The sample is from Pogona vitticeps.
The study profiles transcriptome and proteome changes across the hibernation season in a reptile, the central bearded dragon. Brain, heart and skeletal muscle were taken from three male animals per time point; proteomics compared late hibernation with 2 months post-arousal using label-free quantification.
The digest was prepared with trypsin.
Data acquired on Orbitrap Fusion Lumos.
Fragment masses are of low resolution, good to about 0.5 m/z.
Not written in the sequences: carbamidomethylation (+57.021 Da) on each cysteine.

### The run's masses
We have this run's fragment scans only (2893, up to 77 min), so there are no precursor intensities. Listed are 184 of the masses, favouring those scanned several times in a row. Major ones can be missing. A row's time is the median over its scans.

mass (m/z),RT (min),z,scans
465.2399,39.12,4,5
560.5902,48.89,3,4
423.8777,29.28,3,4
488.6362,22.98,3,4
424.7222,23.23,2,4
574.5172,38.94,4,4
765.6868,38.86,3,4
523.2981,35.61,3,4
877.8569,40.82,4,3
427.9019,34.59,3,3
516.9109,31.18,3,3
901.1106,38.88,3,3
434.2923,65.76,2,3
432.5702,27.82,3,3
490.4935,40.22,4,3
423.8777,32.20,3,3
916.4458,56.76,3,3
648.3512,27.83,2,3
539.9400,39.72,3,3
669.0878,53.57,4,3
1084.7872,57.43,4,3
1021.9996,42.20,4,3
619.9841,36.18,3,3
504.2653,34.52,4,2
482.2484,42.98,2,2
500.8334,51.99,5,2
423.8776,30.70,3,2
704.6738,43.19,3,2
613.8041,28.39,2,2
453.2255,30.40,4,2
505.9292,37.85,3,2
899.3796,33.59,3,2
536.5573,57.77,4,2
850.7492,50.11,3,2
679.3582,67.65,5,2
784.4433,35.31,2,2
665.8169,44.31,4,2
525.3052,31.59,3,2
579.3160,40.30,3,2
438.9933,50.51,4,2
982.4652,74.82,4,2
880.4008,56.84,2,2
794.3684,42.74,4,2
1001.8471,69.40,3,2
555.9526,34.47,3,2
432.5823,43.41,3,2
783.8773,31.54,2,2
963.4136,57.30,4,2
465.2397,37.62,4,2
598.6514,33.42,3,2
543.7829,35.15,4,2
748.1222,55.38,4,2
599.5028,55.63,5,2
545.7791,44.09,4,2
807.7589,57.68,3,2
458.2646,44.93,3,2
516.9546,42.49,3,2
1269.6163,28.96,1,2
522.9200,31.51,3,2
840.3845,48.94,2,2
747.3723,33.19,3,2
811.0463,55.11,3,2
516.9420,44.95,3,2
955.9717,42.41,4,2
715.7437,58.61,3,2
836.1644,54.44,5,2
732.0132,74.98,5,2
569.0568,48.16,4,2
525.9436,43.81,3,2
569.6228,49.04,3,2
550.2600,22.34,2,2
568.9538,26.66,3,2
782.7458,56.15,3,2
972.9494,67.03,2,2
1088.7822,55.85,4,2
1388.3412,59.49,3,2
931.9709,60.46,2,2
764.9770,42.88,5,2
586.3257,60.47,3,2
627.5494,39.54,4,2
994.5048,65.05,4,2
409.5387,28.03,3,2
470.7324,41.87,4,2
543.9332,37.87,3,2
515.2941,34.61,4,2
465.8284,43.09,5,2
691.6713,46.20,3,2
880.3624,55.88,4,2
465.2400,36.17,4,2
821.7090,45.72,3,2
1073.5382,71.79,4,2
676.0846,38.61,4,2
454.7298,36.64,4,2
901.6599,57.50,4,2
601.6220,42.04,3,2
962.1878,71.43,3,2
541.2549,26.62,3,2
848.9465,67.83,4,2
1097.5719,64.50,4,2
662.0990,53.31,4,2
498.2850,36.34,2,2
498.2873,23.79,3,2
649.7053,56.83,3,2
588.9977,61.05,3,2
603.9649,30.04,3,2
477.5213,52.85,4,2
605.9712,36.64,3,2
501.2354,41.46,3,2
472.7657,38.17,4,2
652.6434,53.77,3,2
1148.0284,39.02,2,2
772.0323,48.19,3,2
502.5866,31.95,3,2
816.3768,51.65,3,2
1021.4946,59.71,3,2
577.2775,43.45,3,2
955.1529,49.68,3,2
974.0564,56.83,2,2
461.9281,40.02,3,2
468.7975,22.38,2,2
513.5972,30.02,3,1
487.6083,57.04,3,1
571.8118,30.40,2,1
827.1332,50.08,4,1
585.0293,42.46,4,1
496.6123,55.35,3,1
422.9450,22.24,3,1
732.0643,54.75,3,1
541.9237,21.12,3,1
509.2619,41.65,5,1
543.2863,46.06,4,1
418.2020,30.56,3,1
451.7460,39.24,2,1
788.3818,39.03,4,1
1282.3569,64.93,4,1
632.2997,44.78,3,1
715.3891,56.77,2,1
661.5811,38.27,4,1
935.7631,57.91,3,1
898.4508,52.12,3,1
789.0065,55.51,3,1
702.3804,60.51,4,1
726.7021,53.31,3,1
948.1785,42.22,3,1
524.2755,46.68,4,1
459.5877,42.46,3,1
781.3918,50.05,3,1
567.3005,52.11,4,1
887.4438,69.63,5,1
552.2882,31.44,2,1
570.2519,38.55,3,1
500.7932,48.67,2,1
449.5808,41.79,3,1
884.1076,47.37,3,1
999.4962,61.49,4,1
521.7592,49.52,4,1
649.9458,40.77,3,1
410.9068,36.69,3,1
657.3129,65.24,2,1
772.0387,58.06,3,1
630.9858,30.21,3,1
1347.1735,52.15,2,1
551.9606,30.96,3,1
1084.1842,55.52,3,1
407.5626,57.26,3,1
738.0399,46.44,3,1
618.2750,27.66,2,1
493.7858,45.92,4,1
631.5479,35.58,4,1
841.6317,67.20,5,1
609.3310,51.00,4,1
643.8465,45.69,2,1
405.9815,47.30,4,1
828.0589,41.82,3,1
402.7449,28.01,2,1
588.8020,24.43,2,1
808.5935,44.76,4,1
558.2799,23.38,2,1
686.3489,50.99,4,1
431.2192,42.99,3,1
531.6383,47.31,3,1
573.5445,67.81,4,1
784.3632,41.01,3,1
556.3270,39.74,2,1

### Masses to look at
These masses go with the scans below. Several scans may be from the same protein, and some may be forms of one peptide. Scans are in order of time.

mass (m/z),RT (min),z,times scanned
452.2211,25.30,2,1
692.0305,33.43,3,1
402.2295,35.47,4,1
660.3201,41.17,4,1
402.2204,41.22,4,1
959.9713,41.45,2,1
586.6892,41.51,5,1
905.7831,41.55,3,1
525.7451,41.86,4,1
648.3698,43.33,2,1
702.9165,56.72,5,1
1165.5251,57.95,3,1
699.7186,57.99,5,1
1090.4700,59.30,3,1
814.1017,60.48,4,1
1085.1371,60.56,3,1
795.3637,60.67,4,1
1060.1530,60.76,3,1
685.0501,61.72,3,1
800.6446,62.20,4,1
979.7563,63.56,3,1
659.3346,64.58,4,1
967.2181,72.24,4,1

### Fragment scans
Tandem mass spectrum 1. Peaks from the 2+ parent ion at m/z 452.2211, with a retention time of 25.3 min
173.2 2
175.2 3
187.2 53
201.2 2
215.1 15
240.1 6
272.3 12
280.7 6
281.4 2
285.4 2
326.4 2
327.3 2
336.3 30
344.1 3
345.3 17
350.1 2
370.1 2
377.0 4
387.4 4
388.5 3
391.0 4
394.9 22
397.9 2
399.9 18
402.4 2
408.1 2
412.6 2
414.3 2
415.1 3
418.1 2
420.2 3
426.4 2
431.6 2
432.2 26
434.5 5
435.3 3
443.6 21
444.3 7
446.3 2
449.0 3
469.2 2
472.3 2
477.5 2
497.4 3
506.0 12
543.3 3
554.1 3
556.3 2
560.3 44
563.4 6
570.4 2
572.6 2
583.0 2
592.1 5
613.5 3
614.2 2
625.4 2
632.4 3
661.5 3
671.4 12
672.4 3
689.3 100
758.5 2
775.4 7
Identified fragments: none made
What it could be: no confident match

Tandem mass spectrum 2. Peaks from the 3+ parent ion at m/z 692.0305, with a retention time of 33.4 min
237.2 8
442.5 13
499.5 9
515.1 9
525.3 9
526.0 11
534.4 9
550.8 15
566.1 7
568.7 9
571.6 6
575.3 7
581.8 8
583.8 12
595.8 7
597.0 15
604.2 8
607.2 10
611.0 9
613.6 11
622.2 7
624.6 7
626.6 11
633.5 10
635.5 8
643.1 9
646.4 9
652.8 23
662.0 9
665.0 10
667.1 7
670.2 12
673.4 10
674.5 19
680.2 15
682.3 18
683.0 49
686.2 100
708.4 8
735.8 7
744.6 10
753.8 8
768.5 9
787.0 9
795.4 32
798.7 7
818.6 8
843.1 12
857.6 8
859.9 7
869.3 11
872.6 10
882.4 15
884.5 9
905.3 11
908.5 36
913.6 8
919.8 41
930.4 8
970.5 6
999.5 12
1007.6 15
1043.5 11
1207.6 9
Identified fragments:
  237.2 b2
  525.3 b10-H2O²⁺
  534.4 b10²⁺
  568.7 y10²⁺
  583.8 b11²⁺
  597.0 y11²⁺
  613.6 y17³⁺
  686.2 precursor-H2O³⁺
  708.4 y6
  795.4 y7
  818.6 y15²⁺
  869.3 y16²⁺
  882.4 b8
  908.5 y8
  919.8 y17²⁺
  1007.6 y9
What it could be:
* VHTTKTVDGKVISETSESR | very strong, 99%
Protein: Keratin, type I cytoskeletal 18 (KRT18, A0A6J0SL64) (or a close relative)

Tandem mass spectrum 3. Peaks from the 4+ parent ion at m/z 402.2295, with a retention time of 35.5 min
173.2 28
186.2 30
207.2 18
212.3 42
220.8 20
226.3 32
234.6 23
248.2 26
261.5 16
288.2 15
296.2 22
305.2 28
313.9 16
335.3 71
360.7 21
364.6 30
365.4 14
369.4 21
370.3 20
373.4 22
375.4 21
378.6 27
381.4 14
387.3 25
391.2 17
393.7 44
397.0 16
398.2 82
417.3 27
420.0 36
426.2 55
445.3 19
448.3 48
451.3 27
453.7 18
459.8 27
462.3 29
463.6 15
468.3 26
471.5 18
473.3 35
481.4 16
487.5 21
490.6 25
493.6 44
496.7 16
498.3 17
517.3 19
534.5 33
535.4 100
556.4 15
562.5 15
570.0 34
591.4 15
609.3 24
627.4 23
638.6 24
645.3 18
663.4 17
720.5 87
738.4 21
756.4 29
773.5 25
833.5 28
Identified fragments:
  248.2 y2
  313.9 b6²⁺
  335.3 y3
  360.7 y7²⁺
  417.3 y8²⁺
  426.2 y12³⁺
  448.3 y4
  451.3 b4-NH3
  468.3 b4
  493.6 y14³⁺
  534.5 y10²⁺
  535.4 y5
  570.0 y11²⁺
  609.3 b6-NH3
  638.6 y12²⁺
  663.4 y6
  720.5 y7
  773.5 b7
  833.5 y8
What it could be:
* KTTHASFIGKSISTK | very strong, 99%
Protein: Protein-glutamine gamma-glutamyltransferase 2 (TGM2, A0ABM5G4V5)

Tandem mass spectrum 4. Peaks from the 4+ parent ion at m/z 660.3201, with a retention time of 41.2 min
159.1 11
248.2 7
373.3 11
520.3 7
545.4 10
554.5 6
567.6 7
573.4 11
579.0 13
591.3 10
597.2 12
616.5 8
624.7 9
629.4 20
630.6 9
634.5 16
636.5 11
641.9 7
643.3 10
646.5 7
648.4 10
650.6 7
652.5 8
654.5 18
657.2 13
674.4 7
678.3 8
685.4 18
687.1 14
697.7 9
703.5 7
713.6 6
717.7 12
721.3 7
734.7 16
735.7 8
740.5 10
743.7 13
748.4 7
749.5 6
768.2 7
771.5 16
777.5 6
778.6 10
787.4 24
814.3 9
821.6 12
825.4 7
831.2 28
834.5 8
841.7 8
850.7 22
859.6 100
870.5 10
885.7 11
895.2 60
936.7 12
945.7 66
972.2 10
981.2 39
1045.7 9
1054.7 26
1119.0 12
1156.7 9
Identified fragments:
  159.1 b2
  248.2 y2
  554.5 y16³⁺
  579.0 y11²⁺
  597.2 y18³⁺
  634.5 y6
  636.5 y12²⁺
  678.3 b7
  687.1 y13²⁺
  703.5 y21³⁺
  771.5 y7
  778.6 y15-H2O²⁺
  787.4 y15²⁺
  831.2 y16²⁺
  850.7 b9 or y17-H2O²⁺
  859.6 y17²⁺
  870.5 y8
  895.2 y18²⁺
  936.7 y19-H2O²⁺
  945.7 y19²⁺
  972.2 y20-H2O²⁺
  981.2 y20²⁺
  1045.7 y21-H2O²⁺
  1054.7 y21²⁺
  1156.7 y11
What it could be:
* SASGVEFATAGSSNTDTGKVHGSLETK | very strong, 99%
Protein: Non-selective voltage-gated ion channel VDAC2 (VDAC2, A0A6J0TT98)

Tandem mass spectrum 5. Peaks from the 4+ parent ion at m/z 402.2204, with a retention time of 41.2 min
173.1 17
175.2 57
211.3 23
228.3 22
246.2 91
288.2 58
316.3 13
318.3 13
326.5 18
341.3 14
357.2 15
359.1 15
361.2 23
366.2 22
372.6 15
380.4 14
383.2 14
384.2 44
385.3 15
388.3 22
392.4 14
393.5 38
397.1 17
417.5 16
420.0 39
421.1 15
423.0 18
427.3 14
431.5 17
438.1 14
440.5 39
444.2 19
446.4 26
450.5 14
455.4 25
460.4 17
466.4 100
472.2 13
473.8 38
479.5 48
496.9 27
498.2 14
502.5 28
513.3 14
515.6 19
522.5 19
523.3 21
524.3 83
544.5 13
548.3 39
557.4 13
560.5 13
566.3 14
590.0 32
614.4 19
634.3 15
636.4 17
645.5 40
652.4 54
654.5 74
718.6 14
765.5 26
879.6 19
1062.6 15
Identified fragments:
  175.2 y1
  246.2 y2
  361.2 y3
  383.2 y6²⁺
  440.5 y7²⁺
  479.5 y12³⁺
  496.9 y8²⁺
  524.3 y4
  590.0 y10²⁺
  614.4 b6 or b11-H2O²⁺
  634.3 y5-H2O
  652.4 y5
  654.5 y11²⁺
  718.6 y12²⁺
  765.5 y6
  879.6 y7
What it could be:
* AVKEGELNLKYDAR | very strong, 99%
Protein: Protein-glutamine gamma-glutamyltransferase 2 (TGM2, A0ABM5G4V5)

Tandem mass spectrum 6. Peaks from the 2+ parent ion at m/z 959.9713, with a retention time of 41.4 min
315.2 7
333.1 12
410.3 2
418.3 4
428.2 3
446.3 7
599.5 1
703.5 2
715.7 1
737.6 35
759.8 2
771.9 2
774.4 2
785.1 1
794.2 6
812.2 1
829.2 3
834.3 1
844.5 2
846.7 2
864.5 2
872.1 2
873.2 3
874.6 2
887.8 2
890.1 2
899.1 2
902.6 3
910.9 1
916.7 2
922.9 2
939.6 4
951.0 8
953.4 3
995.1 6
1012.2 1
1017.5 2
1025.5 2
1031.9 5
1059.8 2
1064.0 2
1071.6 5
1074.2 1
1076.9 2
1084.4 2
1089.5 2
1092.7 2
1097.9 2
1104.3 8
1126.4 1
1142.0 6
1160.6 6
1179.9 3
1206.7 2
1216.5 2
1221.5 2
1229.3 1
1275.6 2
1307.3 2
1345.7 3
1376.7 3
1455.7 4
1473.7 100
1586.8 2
Identified fragments: none made
What it could be: not identified

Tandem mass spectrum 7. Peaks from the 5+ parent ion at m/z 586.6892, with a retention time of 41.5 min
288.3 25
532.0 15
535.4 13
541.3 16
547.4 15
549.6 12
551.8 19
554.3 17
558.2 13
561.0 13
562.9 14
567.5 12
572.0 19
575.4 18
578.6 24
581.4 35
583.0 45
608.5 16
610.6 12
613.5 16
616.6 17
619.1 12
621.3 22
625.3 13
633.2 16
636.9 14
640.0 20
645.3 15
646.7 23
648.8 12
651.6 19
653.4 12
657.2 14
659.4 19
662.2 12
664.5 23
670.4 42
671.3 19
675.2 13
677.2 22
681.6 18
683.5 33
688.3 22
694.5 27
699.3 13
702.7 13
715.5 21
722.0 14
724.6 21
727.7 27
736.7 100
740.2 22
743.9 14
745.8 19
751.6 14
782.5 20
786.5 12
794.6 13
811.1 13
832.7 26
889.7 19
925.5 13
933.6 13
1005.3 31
Against scan 4, the neutral mass is about 291.16 Da heavier. Shifted by that mass, divided by the ion's charge: that scan's y6 to 925.5 (y8 here), y13²⁺ to 832.7 (y15²⁺ here), y17²⁺ to 1005.3 (y19²⁺ here).
Identified fragments:
  581.4 y10²⁺
  583.0 precursor-H2O⁵⁺
  670.4 y19³⁺
  832.7 y15²⁺
  925.5 y8
  1005.3 y19²⁺
What it could be:
* SASGVEFATAGSSNTDTGKVHGSLETKYK | strong, 90%
Protein: Non-selective voltage-gated ion channel VDAC2 (VDAC2, A0A6J0TT98)

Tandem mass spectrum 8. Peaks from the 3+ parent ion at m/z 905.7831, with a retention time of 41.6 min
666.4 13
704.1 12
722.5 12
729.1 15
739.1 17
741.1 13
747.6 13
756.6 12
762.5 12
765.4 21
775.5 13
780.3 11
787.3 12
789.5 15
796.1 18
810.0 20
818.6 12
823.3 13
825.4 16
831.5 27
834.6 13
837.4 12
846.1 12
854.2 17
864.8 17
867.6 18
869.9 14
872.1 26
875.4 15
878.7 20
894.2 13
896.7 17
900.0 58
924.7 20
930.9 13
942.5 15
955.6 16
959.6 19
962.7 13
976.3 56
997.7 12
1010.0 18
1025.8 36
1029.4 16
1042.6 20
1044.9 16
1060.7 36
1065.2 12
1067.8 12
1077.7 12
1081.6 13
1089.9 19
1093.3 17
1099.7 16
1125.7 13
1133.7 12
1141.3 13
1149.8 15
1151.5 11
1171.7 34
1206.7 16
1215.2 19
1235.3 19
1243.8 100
Identified fragments:
  666.4 b6
  765.4 b7
  796.1 y16²⁺
  831.5 y9
  900.0 precursor-H2O³⁺
  942.5 y10-NH3
  959.6 y10
  976.3 y20²⁺
  1025.8 y21²⁺
  1042.6 y11-H2O
  1060.7 y11
  1093.3 b22²⁺
  1149.8 b23²⁺
  1171.7 y23²⁺
  1215.2 y24²⁺
  1243.8 y25²⁺
What it could be:
* TKGSYEVTGSDDETGKTQGSGVLLASK | very strong, 99%
Protein: Neuroblast differentiation-associated protein AHNAK (AHNAK, A0ABM5F573)

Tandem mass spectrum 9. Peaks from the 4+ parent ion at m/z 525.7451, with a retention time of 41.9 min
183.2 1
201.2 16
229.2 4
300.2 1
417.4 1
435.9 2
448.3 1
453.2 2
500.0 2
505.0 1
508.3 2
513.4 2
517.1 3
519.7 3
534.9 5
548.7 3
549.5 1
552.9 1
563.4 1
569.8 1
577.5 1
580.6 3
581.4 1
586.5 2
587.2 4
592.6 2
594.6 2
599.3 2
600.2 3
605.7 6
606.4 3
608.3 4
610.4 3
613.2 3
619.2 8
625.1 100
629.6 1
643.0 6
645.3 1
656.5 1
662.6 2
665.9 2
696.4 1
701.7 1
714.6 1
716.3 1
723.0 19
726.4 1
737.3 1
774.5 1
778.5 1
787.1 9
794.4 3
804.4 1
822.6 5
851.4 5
Identified fragments:
  201.2 a2
  229.2 b2
  534.9 y8²⁺
  625.1 y16³⁺
  643.0 y10²⁺
  723.0 y11²⁺
  787.1 y12²⁺
  822.6 y13²⁺
What it could be:
* DLGGNAKCSEYTAEICRR | very strong, 99%
Protein: Isocitrate dehydrogenase [NAD] subunit, mitochondrial (IDH3A, A0A6J0T351)

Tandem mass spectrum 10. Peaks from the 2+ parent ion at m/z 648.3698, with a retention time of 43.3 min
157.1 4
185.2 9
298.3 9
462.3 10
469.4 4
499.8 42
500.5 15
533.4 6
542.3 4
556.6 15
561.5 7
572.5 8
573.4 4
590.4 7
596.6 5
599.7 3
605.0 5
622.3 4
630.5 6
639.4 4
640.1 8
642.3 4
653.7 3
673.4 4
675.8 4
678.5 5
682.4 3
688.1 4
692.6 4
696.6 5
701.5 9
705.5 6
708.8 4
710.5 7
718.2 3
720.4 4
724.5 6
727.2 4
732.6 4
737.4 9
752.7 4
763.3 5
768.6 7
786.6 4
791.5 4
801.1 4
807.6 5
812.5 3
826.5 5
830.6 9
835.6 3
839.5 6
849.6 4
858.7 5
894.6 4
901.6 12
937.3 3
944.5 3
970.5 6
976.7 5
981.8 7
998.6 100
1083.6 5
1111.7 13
Identified fragments:
  185.2 b2
  298.3 b3
  499.8 y9²⁺
  556.6 y10²⁺
  572.5 y5
  605.0 y11²⁺
  639.4 precursor-H2O²⁺
  701.5 y6
  724.5 b7
  812.5 y7-H2O
  830.6 y7
  894.6 b9
  901.6 y8
  998.6 y9
  1111.7 y10
What it could be:
* SPLPAEEGLKVR | very strong, 99%
Protein: Protein-glutamine gamma-glutamyltransferase 2 (TGM2, A0ABM5G4V5)

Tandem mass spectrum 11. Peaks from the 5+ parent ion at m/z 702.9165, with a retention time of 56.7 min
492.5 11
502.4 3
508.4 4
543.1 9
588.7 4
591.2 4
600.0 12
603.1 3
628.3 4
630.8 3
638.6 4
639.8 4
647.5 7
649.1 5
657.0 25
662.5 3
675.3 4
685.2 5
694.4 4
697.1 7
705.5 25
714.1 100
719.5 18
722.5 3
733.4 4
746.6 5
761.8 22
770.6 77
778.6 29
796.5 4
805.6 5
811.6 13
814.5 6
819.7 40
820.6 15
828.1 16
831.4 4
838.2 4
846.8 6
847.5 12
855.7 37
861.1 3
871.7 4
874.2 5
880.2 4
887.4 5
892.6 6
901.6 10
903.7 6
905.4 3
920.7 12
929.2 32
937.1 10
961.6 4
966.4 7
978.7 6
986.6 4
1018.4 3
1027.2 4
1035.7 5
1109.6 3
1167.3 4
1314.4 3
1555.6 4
Identified fragments:
  492.5 y7²⁺
  543.1 y8²⁺
  600.0 y9²⁺
  628.3 y4
  657.0 y10²⁺
  714.1 y11²⁺
  733.4 b7
  770.6 y12²⁺
  778.6 b14²⁺ or y19³⁺
  819.7 y13²⁺ or b15-NH3²⁺
  828.1 b15²⁺
  847.5 b8
  855.7 y14²⁺
  901.6 b16²⁺
  929.2 y15²⁺
  937.1 b17²⁺
  961.6 b9
  966.4 y7-NH3
  978.7 y16²⁺
  986.6 b18²⁺
  1018.4 b10
  1109.6 y18²⁺
  1167.3 y19²⁺
  1555.6 b14
What it could be:
* IKASEGM[Oxidation]NNGCDFDVFAVINNNTPEEHRCR | very strong, 99%
Protein: Protein-glutamine gamma-glutamyltransferase 2 (TGM2, A0ABM5G4V5)

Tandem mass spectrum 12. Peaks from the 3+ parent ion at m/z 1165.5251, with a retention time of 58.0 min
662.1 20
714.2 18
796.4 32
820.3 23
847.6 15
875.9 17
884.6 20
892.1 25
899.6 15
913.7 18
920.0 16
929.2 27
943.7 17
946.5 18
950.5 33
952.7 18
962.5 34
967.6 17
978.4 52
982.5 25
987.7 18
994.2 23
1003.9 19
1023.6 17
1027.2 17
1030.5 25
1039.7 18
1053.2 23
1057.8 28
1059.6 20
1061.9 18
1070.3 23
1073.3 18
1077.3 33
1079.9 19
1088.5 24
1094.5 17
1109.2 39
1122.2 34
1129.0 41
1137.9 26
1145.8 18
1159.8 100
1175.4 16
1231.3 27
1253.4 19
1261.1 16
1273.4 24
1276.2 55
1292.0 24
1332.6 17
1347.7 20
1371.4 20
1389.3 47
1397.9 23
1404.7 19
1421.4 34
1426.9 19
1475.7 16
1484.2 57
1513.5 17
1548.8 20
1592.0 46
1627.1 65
Identified fragments:
  820.3 b15²⁺ or y13²⁺
  884.6 b16-H2O²⁺
  920.0 b17-H2O²⁺ or y15-H2O²⁺
  929.2 y15²⁺ or b17²⁺
  978.4 b18²⁺ or y16²⁺
  1159.8 precursor-H2O³⁺
  1332.6 y22²⁺
  1592.0 y27²⁺
  1627.1 y28²⁺
What it could be:
* IKASEGMNNGCDFDVFAVINNNTPEEHRCR | strong, 90%
Protein: Protein-glutamine gamma-glutamyltransferase 2 (TGM2, A0ABM5G4V5)

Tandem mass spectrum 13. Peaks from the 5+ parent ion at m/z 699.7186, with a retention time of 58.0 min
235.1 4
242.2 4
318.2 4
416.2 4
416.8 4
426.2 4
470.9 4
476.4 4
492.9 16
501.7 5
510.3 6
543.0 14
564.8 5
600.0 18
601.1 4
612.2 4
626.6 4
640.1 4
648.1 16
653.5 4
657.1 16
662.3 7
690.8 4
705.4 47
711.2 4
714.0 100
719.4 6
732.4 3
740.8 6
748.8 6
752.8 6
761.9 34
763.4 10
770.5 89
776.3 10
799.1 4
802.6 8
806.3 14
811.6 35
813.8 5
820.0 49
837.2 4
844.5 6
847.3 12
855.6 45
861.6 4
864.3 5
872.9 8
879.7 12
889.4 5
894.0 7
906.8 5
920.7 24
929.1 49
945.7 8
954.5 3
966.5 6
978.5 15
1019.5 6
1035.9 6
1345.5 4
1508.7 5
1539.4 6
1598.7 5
Compared with scan 11, this peptide measures about 15.99 Da lighter. Recurring here: scan 11's y8²⁺, y9²⁺, y10²⁺, y11²⁺ and y14²⁺. Shifted by that mass, divided by the ion's charge: scan 11's b9 to 945.7, b15²⁺ to 820.0.
Identified fragments:
  242.2 b2
  318.2 y2-NH3
  416.2 b8²⁺
  501.7 b10²⁺
  543.0 y8²⁺
  600.0 y9²⁺
  657.1 y10²⁺
  714.0 y11²⁺
  770.5 b14²⁺ or y12²⁺
  820.0 b15²⁺
  855.6 y14²⁺
  929.1 y15²⁺ or b17²⁺
  945.7 b9
  978.5 y16²⁺ or b18²⁺
  1035.9 y17²⁺
What it could be:
* IKASEGMNNGCDFDVFAVINNNTPEEHRCR | strong, 90%
Protein: Protein-glutamine gamma-glutamyltransferase 2 (TGM2, A0ABM5G4V5)

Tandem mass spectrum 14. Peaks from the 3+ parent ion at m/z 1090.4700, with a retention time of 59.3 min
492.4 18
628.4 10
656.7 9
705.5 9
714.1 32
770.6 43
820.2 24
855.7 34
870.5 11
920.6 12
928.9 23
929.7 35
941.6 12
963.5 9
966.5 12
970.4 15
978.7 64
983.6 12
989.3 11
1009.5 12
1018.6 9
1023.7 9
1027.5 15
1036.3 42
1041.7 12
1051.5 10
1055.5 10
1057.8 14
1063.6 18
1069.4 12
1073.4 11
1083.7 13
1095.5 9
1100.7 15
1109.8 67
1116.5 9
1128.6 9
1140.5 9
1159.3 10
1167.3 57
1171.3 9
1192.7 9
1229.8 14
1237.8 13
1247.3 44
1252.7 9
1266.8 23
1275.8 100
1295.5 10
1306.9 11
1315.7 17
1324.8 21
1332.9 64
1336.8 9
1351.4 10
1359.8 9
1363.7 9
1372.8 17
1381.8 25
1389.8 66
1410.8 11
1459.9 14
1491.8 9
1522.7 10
Against scan 11, the neutral mass is about 241.16 Da lighter. The peaks in common include scan 11's y4, y11²⁺, y12²⁺, y14²⁺, y15²⁺, y16²⁺, y18²⁺ and y19²⁺.
Identified fragments:
  492.4 y7²⁺ or b5
  628.4 y4
  714.1 y11²⁺
  770.6 y12²⁺
  855.7 y14²⁺
  928.9 y15²⁺
  966.5 y7-NH3
  978.7 y16²⁺
  983.6 y7
  1036.3 y17²⁺ or b19²⁺
  1109.8 y18²⁺
  1167.3 y19²⁺
  1192.7 b22²⁺
  1247.3 y20²⁺
  1275.8 y21²⁺
  1295.5 y10-NH3
  1332.9 y22²⁺
  1389.8 y23²⁺
  1491.8 y25²⁺
  1522.7 y12-NH3
What it could be:
* ASEGM[Oxidation]NNGCDFDVFAVINNNTPEEHRCR | strong, 90%
Protein: Protein-glutamine gamma-glutamyltransferase 2 (TGM2, A0ABM5G4V5)

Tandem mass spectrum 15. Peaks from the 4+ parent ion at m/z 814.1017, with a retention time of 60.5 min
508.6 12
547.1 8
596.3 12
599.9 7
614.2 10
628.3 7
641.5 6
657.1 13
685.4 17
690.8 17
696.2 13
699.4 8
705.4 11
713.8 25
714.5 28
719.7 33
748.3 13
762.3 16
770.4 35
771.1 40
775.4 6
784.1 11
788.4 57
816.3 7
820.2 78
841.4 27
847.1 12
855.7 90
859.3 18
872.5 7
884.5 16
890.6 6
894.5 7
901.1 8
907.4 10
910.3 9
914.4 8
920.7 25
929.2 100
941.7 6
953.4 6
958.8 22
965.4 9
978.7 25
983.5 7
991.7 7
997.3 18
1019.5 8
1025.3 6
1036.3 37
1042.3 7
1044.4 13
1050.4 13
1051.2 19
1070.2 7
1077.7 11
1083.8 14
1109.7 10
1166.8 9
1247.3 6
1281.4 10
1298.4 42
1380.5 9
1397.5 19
Against scan 14, this peptide measures about 16.01 Da lighter. Shared peaks include that scan's y7, y11²⁺, y12²⁺, y14²⁺, y15²⁺, y16²⁺, y18²⁺ and y20²⁺.
Identified fragments:
  599.9 y9²⁺
  628.3 y4
  657.1 y10²⁺
  713.8 y11²⁺
  770.4 y12²⁺
  820.2 y13²⁺
  855.7 y14²⁺
  914.4 b17²⁺
  929.2 y15²⁺
  965.4 y7-H2O
  978.7 y16²⁺
  983.5 y7
  1036.3 b10 or y17²⁺
  1109.7 y18²⁺
  1247.3 y20²⁺
  1281.4 b12-NH3
  1298.4 b12
  1380.5 b13-NH3 or y23-H2O²⁺
  1397.5 b13
What it could be:
* ASEGMNNGCDFDVFAVINNNTPEEHRCR | very strong, 99%
Protein: Protein-glutamine gamma-glutamyltransferase 2 (TGM2, A0ABM5G4V5)

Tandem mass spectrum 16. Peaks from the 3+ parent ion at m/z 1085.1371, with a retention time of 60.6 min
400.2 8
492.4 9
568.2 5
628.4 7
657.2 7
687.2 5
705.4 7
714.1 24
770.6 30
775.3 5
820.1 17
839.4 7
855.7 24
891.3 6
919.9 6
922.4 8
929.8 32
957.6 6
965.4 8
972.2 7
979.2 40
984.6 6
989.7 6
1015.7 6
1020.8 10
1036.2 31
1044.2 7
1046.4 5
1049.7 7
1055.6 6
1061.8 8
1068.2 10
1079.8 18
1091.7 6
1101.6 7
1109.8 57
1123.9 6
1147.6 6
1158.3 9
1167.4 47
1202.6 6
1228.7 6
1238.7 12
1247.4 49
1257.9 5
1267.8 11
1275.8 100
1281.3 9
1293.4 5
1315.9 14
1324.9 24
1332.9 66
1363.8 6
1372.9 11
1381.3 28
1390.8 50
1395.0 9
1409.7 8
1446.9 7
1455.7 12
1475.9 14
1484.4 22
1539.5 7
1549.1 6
The same neutral mass as scan 15, in a different charge state and at about the same time. Recurring here: that scan's y4, y11²⁺, y12²⁺, y13²⁺, y14²⁺, y18²⁺ and y20²⁺.
Identified fragments:
  492.4 y7²⁺
  628.4 y4
  687.2 b7-NH3
  714.1 y11²⁺
  770.6 y12²⁺
  820.1 y13²⁺
  855.7 y14²⁺
  965.4 y7-H2O
  1036.2 y17²⁺
  1061.8 y27³⁺
  1109.8 y18²⁺
  1158.3 y19-H2O²⁺ or y19-NH3²⁺
  1167.4 y19²⁺
  1247.4 y20²⁺
  1275.8 y21²⁺
  1281.3 b12-NH3
  1332.9 y22²⁺
What it could be:
* ASEGMNNGCDFDVFAVINNNTPEEHRCR | strong, 90%
Protein: Protein-glutamine gamma-glutamyltransferase 2 (TGM2, A0ABM5G4V5)

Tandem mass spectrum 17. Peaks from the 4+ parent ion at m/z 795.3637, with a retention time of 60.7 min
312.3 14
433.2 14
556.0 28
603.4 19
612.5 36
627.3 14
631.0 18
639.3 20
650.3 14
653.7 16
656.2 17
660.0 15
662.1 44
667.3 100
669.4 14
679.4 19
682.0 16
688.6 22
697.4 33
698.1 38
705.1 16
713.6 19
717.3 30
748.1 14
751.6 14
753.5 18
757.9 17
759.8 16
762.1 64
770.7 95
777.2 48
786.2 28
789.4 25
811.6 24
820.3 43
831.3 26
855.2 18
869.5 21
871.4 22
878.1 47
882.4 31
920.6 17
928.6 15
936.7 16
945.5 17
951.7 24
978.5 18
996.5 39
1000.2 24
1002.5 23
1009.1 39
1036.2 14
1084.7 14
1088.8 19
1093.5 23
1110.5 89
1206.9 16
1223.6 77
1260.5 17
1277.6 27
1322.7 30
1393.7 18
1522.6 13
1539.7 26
Relative to scan 13, this peptide measures about 316.13 Da lighter. Recurring here: that scan's b9. Moved by the same mass, divided by the ion's charge: that scan's y11²⁺ to 556.0 (y9²⁺ here), y14²⁺ to 697.4 (y12²⁺ here), y17²⁺ to 878.1 (y15²⁺ here).
Identified fragments:
  312.3 y2
  556.0 y9²⁺
  612.5 y10²⁺
  639.3 b12²⁺
  650.3 y5-NH3
  662.1 y11²⁺
  667.3 y5
  697.4 y12²⁺
  717.3 b7
  770.7 b14²⁺
  811.6 y14-H2O²⁺ or b15-NH3²⁺
  820.3 b15²⁺ or y14²⁺
  831.3 b8
  878.1 y15²⁺
  882.4 y7
  945.5 b9
  951.7 y16²⁺
  978.5 b18²⁺ or y8-H2O
  996.5 y8
  1000.2 y17-H2O²⁺
  1002.5 b10
  1009.1 y17²⁺
  1093.5 y9-NH3
  1110.5 y9
  1223.6 y10
  1260.5 b12-NH3
  1277.6 b12
  1322.7 y11
  1393.7 y12
  1539.7 b14
What it could be:
* IKASEGMNNGCDFDVFAVINNNTPEEHR | very strong, 99%
Protein: Protein-glutamine gamma-glutamyltransferase 2 (TGM2, A0ABM5G4V5)

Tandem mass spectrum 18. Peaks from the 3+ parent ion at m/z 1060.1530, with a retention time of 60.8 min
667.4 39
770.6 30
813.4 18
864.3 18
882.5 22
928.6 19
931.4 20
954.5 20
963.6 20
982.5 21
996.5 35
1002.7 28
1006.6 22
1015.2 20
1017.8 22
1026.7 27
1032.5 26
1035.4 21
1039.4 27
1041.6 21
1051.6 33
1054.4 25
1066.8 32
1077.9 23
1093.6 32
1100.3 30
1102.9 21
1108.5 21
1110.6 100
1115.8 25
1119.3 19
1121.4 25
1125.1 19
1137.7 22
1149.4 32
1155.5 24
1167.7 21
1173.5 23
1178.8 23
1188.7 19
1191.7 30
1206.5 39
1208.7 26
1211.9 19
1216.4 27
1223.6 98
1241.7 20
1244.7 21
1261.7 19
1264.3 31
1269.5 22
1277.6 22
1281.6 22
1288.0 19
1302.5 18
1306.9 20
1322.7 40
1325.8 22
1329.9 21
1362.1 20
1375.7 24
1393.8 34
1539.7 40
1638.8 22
The same neutral mass as scan 17, at another charge and at about the same time. The peaks in common include scan 17's b14²⁺, y5, y7, y8, y9, y10, y11 and y12.
Identified fragments:
  667.4 y5
  770.6 b14²⁺
  813.4 b8-H2O
  882.5 y7
  996.5 y8
  1054.4 precursor-H2O³⁺
  1110.6 y9
  1149.4 b21²⁺
  1206.5 b22²⁺
  1223.6 y10
  1277.6 b12
  1322.7 y11
  1325.8 y23²⁺
  1375.7 y12-H2O
  1393.8 y12
  1539.7 b14
  1638.8 b15
What it could be:
* IKASEGMNNGCDFDVFAVINNNTPEEHR | strong, 90%
Protein: Protein-glutamine gamma-glutamyltransferase 2 (TGM2, A0ABM5G4V5)

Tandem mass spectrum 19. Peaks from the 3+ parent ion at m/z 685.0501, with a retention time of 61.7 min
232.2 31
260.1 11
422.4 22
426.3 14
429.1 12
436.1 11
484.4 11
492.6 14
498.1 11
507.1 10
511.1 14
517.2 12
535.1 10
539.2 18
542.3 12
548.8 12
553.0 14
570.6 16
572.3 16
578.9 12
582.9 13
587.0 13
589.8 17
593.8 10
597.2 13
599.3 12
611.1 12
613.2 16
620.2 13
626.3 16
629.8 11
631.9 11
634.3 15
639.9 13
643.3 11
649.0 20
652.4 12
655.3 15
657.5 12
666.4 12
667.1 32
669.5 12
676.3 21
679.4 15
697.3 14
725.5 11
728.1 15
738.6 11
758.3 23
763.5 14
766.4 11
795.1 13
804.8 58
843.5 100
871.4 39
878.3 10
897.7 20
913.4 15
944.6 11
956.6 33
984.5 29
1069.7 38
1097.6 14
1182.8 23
Identified fragments:
  232.2 a2
  260.1 b2
  422.4 y8²⁺
  572.3 a6
  679.4 precursor-H2O³⁺
  758.3 b8
  804.8 y16²⁺
  843.5 y8
  871.4 b9
  897.7 y18²⁺
  956.6 y9
  984.5 b10
  1069.7 y10
  1097.6 b11
  1182.8 y11
What it could be:
* CVADPGTGLILLPLTDKAAK | strong, 90%
Protein: Plectin isoform X1 (PLEC, A0A6J0ULI9)

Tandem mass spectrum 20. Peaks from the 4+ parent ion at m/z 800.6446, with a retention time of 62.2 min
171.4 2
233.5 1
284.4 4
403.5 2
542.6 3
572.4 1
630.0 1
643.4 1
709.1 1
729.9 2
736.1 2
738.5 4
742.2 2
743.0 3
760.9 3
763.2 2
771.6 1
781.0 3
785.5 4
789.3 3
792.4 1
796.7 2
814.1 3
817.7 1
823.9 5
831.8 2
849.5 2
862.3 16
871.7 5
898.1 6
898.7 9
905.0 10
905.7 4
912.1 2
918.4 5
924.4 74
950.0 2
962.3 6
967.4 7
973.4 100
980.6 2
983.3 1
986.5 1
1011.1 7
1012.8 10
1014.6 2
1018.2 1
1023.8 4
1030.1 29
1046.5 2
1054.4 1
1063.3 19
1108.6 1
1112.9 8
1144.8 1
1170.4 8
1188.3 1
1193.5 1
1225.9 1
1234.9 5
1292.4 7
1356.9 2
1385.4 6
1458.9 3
Identified fragments:
  284.4 b3
  738.5 y13²⁺
  789.3 y14²⁺
  871.7 y8
  898.1 y16²⁺
  905.0 y24³⁺
  962.3 y17²⁺
  1012.8 y18²⁺
  1063.3 y19²⁺
  1112.9 y20²⁺
  1170.4 y21²⁺
  1234.9 y22²⁺
  1292.4 y23²⁺
  1356.9 y24²⁺
  1385.4 y25²⁺
What it could be:
* IGIFGEDEDVTTKAFTGREFDELSPAAQR | very strong, 99%
Protein: Calcium-transporting ATPase (ATP2A2, A0ABM5F2E0)

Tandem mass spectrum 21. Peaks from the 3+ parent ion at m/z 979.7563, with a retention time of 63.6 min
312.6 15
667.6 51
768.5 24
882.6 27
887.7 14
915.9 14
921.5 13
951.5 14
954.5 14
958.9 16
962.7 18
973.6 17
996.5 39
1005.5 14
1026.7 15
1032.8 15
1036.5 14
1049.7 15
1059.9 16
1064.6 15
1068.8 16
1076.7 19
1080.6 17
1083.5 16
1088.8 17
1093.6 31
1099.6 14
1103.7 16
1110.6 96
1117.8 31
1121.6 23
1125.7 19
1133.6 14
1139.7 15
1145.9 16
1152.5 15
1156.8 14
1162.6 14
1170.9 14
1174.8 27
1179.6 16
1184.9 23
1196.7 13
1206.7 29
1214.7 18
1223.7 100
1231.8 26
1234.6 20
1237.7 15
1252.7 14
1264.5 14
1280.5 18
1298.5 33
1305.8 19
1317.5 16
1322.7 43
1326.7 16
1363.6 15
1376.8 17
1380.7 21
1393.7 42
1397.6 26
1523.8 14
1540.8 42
Compared with scan 17, this peptide measures about 241.18 Da lighter. The peaks in common include scan 17's y5, y7, y8, y9, y10, y11, y12 and y16²⁺. Shifted by that mass: that scan's b12 to 1036.5 (b10 here), b14 to 1298.5 (b12 here).
Identified fragments:
  667.6 y5
  768.5 y6
  882.6 y7
  921.5 b9
  951.5 y16²⁺
  962.7 b18-H2O²⁺
  996.5 y8
  1036.5 b10
  1076.7 b20-H2O²⁺
  1110.6 y9
  1117.8 y19²⁺
  1174.8 y20²⁺
  1184.9 b22²⁺
  1223.7 y10
  1231.8 y21²⁺
  1280.5 b12-H2O
  1298.5 b12
  1322.7 y11
  1376.8 y12-NH3
  1393.7 y12
  1397.6 b13
  1523.8 y13-NH3
  1540.8 y13
What it could be:
* ASEGMNNGCDFDVFAVINNNTPEEHR | very strong, 99%
Protein: Protein-glutamine gamma-glutamyltransferase 2 (TGM2, A0ABM5G4V5)

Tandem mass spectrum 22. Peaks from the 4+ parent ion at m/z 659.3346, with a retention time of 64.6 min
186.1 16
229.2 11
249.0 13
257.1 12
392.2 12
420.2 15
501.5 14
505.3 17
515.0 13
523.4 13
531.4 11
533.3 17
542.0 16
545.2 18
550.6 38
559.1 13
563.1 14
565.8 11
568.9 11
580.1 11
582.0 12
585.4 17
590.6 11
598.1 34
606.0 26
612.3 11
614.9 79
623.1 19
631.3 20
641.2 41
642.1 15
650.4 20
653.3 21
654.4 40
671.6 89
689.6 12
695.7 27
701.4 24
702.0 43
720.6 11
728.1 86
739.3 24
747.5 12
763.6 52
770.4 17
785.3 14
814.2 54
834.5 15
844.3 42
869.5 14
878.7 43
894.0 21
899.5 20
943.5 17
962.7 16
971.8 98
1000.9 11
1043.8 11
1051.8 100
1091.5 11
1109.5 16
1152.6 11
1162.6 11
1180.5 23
Identified fragments:
  186.1 b3
  229.2 y4²⁺ or a4
  257.1 b4
  420.2 b5
  533.3 b6
  550.6 y10²⁺
  582.0 b12-H2O²⁺
  585.4 y5
  614.9 y11²⁺
  671.6 y12²⁺
  728.1 y13²⁺
  739.3 y20³⁺
  763.6 y14²⁺
  770.4 y7
  814.2 y15²⁺
  878.7 y16²⁺
  899.5 y8
  943.5 y17²⁺
  971.8 y18²⁺
  1051.8 y19²⁺
  1091.5 b11-H2O
  1109.5 b11
  1180.5 b12
What it could be:
* GAGAYICGEETALIESLEGKQGKPR | very strong, 99%
Protein: NADH dehydrogenase [ubiquinone] flavoprotein 1, mitochondrial (NDUFV1, A0A6J0TPK3)

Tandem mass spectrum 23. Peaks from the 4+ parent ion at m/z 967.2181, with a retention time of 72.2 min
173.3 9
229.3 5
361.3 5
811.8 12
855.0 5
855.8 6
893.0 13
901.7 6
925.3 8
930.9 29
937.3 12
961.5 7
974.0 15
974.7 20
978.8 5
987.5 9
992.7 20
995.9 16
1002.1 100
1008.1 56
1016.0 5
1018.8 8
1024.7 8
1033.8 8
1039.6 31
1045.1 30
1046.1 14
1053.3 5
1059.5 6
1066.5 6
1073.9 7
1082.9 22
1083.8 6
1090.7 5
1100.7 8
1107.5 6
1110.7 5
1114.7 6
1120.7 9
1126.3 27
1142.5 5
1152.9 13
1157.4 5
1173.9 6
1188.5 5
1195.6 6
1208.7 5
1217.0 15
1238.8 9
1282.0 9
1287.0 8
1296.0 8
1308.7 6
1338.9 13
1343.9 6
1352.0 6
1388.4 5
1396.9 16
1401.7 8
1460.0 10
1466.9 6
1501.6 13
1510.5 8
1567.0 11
Identified fragments:
  361.3 y3-NH3
  811.8 b21³⁺
  893.0 b23³⁺
  961.5 b17²⁺
  1018.8 b18²⁺
  1039.6 b27-H2O³⁺ or b27-NH3³⁺
  1045.1 b27³⁺
  1082.9 b28³⁺
  1100.7 b10
  1152.9 b20²⁺
  1282.0 b22²⁺
  1308.7 b12
  1338.9 b23²⁺
  1460.0 b25²⁺ or y25-H2O²⁺
  1501.6 b26-H2O²⁺
  1567.0 b27²⁺
What it could be:
* SIDDLEEKVAHAKEENLNMHQMLDQTLLELNNM | strong, 90%
Protein: Tropomyosin alpha-1 chain isoform X19 (TPM1, A0ABM5EYB3)

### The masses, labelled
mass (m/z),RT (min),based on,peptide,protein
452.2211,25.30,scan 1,unlabelled,-
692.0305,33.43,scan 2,VHTTKTVDGKVISETSESR,KRT18 (or a close relative)
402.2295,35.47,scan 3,KTTHASFIGKSISTK,TGM2
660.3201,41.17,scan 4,SASGVEFATAGSSNTDTGKVHGSLETK,VDAC2
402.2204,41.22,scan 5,AVKEGELNLKYDAR,TGM2
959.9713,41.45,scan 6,unlabelled,-
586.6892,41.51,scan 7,SASGVEFATAGSSNTDTGKVHGSLETKYK,VDAC2
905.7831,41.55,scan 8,TKGSYEVTGSDDETGKTQGSGVLLASK,AHNAK
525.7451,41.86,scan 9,DLGGNAKCSEYTAEICRR,IDH3A
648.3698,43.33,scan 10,SPLPAEEGLKVR,TGM2
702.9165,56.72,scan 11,IKASEGM[Oxidation]NNGCDFDVFAVINNNTPEEHRCR,TGM2
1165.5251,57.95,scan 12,IKASEGMNNGCDFDVFAVINNNTPEEHRCR,TGM2
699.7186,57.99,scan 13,IKASEGMNNGCDFDVFAVINNNTPEEHRCR,TGM2
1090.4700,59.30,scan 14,ASEGM[Oxidation]NNGCDFDVFAVINNNTPEEHRCR,TGM2
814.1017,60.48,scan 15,ASEGMNNGCDFDVFAVINNNTPEEHRCR,TGM2
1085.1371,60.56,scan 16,ASEGMNNGCDFDVFAVINNNTPEEHRCR,TGM2
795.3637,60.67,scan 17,IKASEGMNNGCDFDVFAVINNNTPEEHR,TGM2
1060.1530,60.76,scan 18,IKASEGMNNGCDFDVFAVINNNTPEEHR,TGM2
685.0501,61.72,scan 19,CVADPGTGLILLPLTDKAAK,PLEC
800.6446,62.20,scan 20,IGIFGEDEDVTTKAFTGREFDELSPAAQR,ATP2A2
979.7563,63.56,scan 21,ASEGMNNGCDFDVFAVINNNTPEEHR,TGM2
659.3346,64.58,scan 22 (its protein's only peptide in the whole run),GAGAYICGEETALIESLEGKQGKPR,NDUFV1 (rests on one peptide)
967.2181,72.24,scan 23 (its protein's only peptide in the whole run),SIDDLEEKVAHAKEENLNMHQMLDQTLLELNNM,TPM1 (rests on one peptide)

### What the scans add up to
- Scans 3, 5, 10, 11, 12, 13, 14, 15, 16, 17, 18 and 21: 7 peptides of Protein-glutamine gamma-glutamyltransferase 2 (TGM2, A0ABM5G4V5). These scans cover residues 378-391, 414-428 and 463-504 of its 687 residues.
- Scans 4 and 7: 2 peptides of Non-selective voltage-gated ion channel VDAC2 (VDAC2, A0A6J0TT98). These scans cover residues 72-100 of its 320 residues.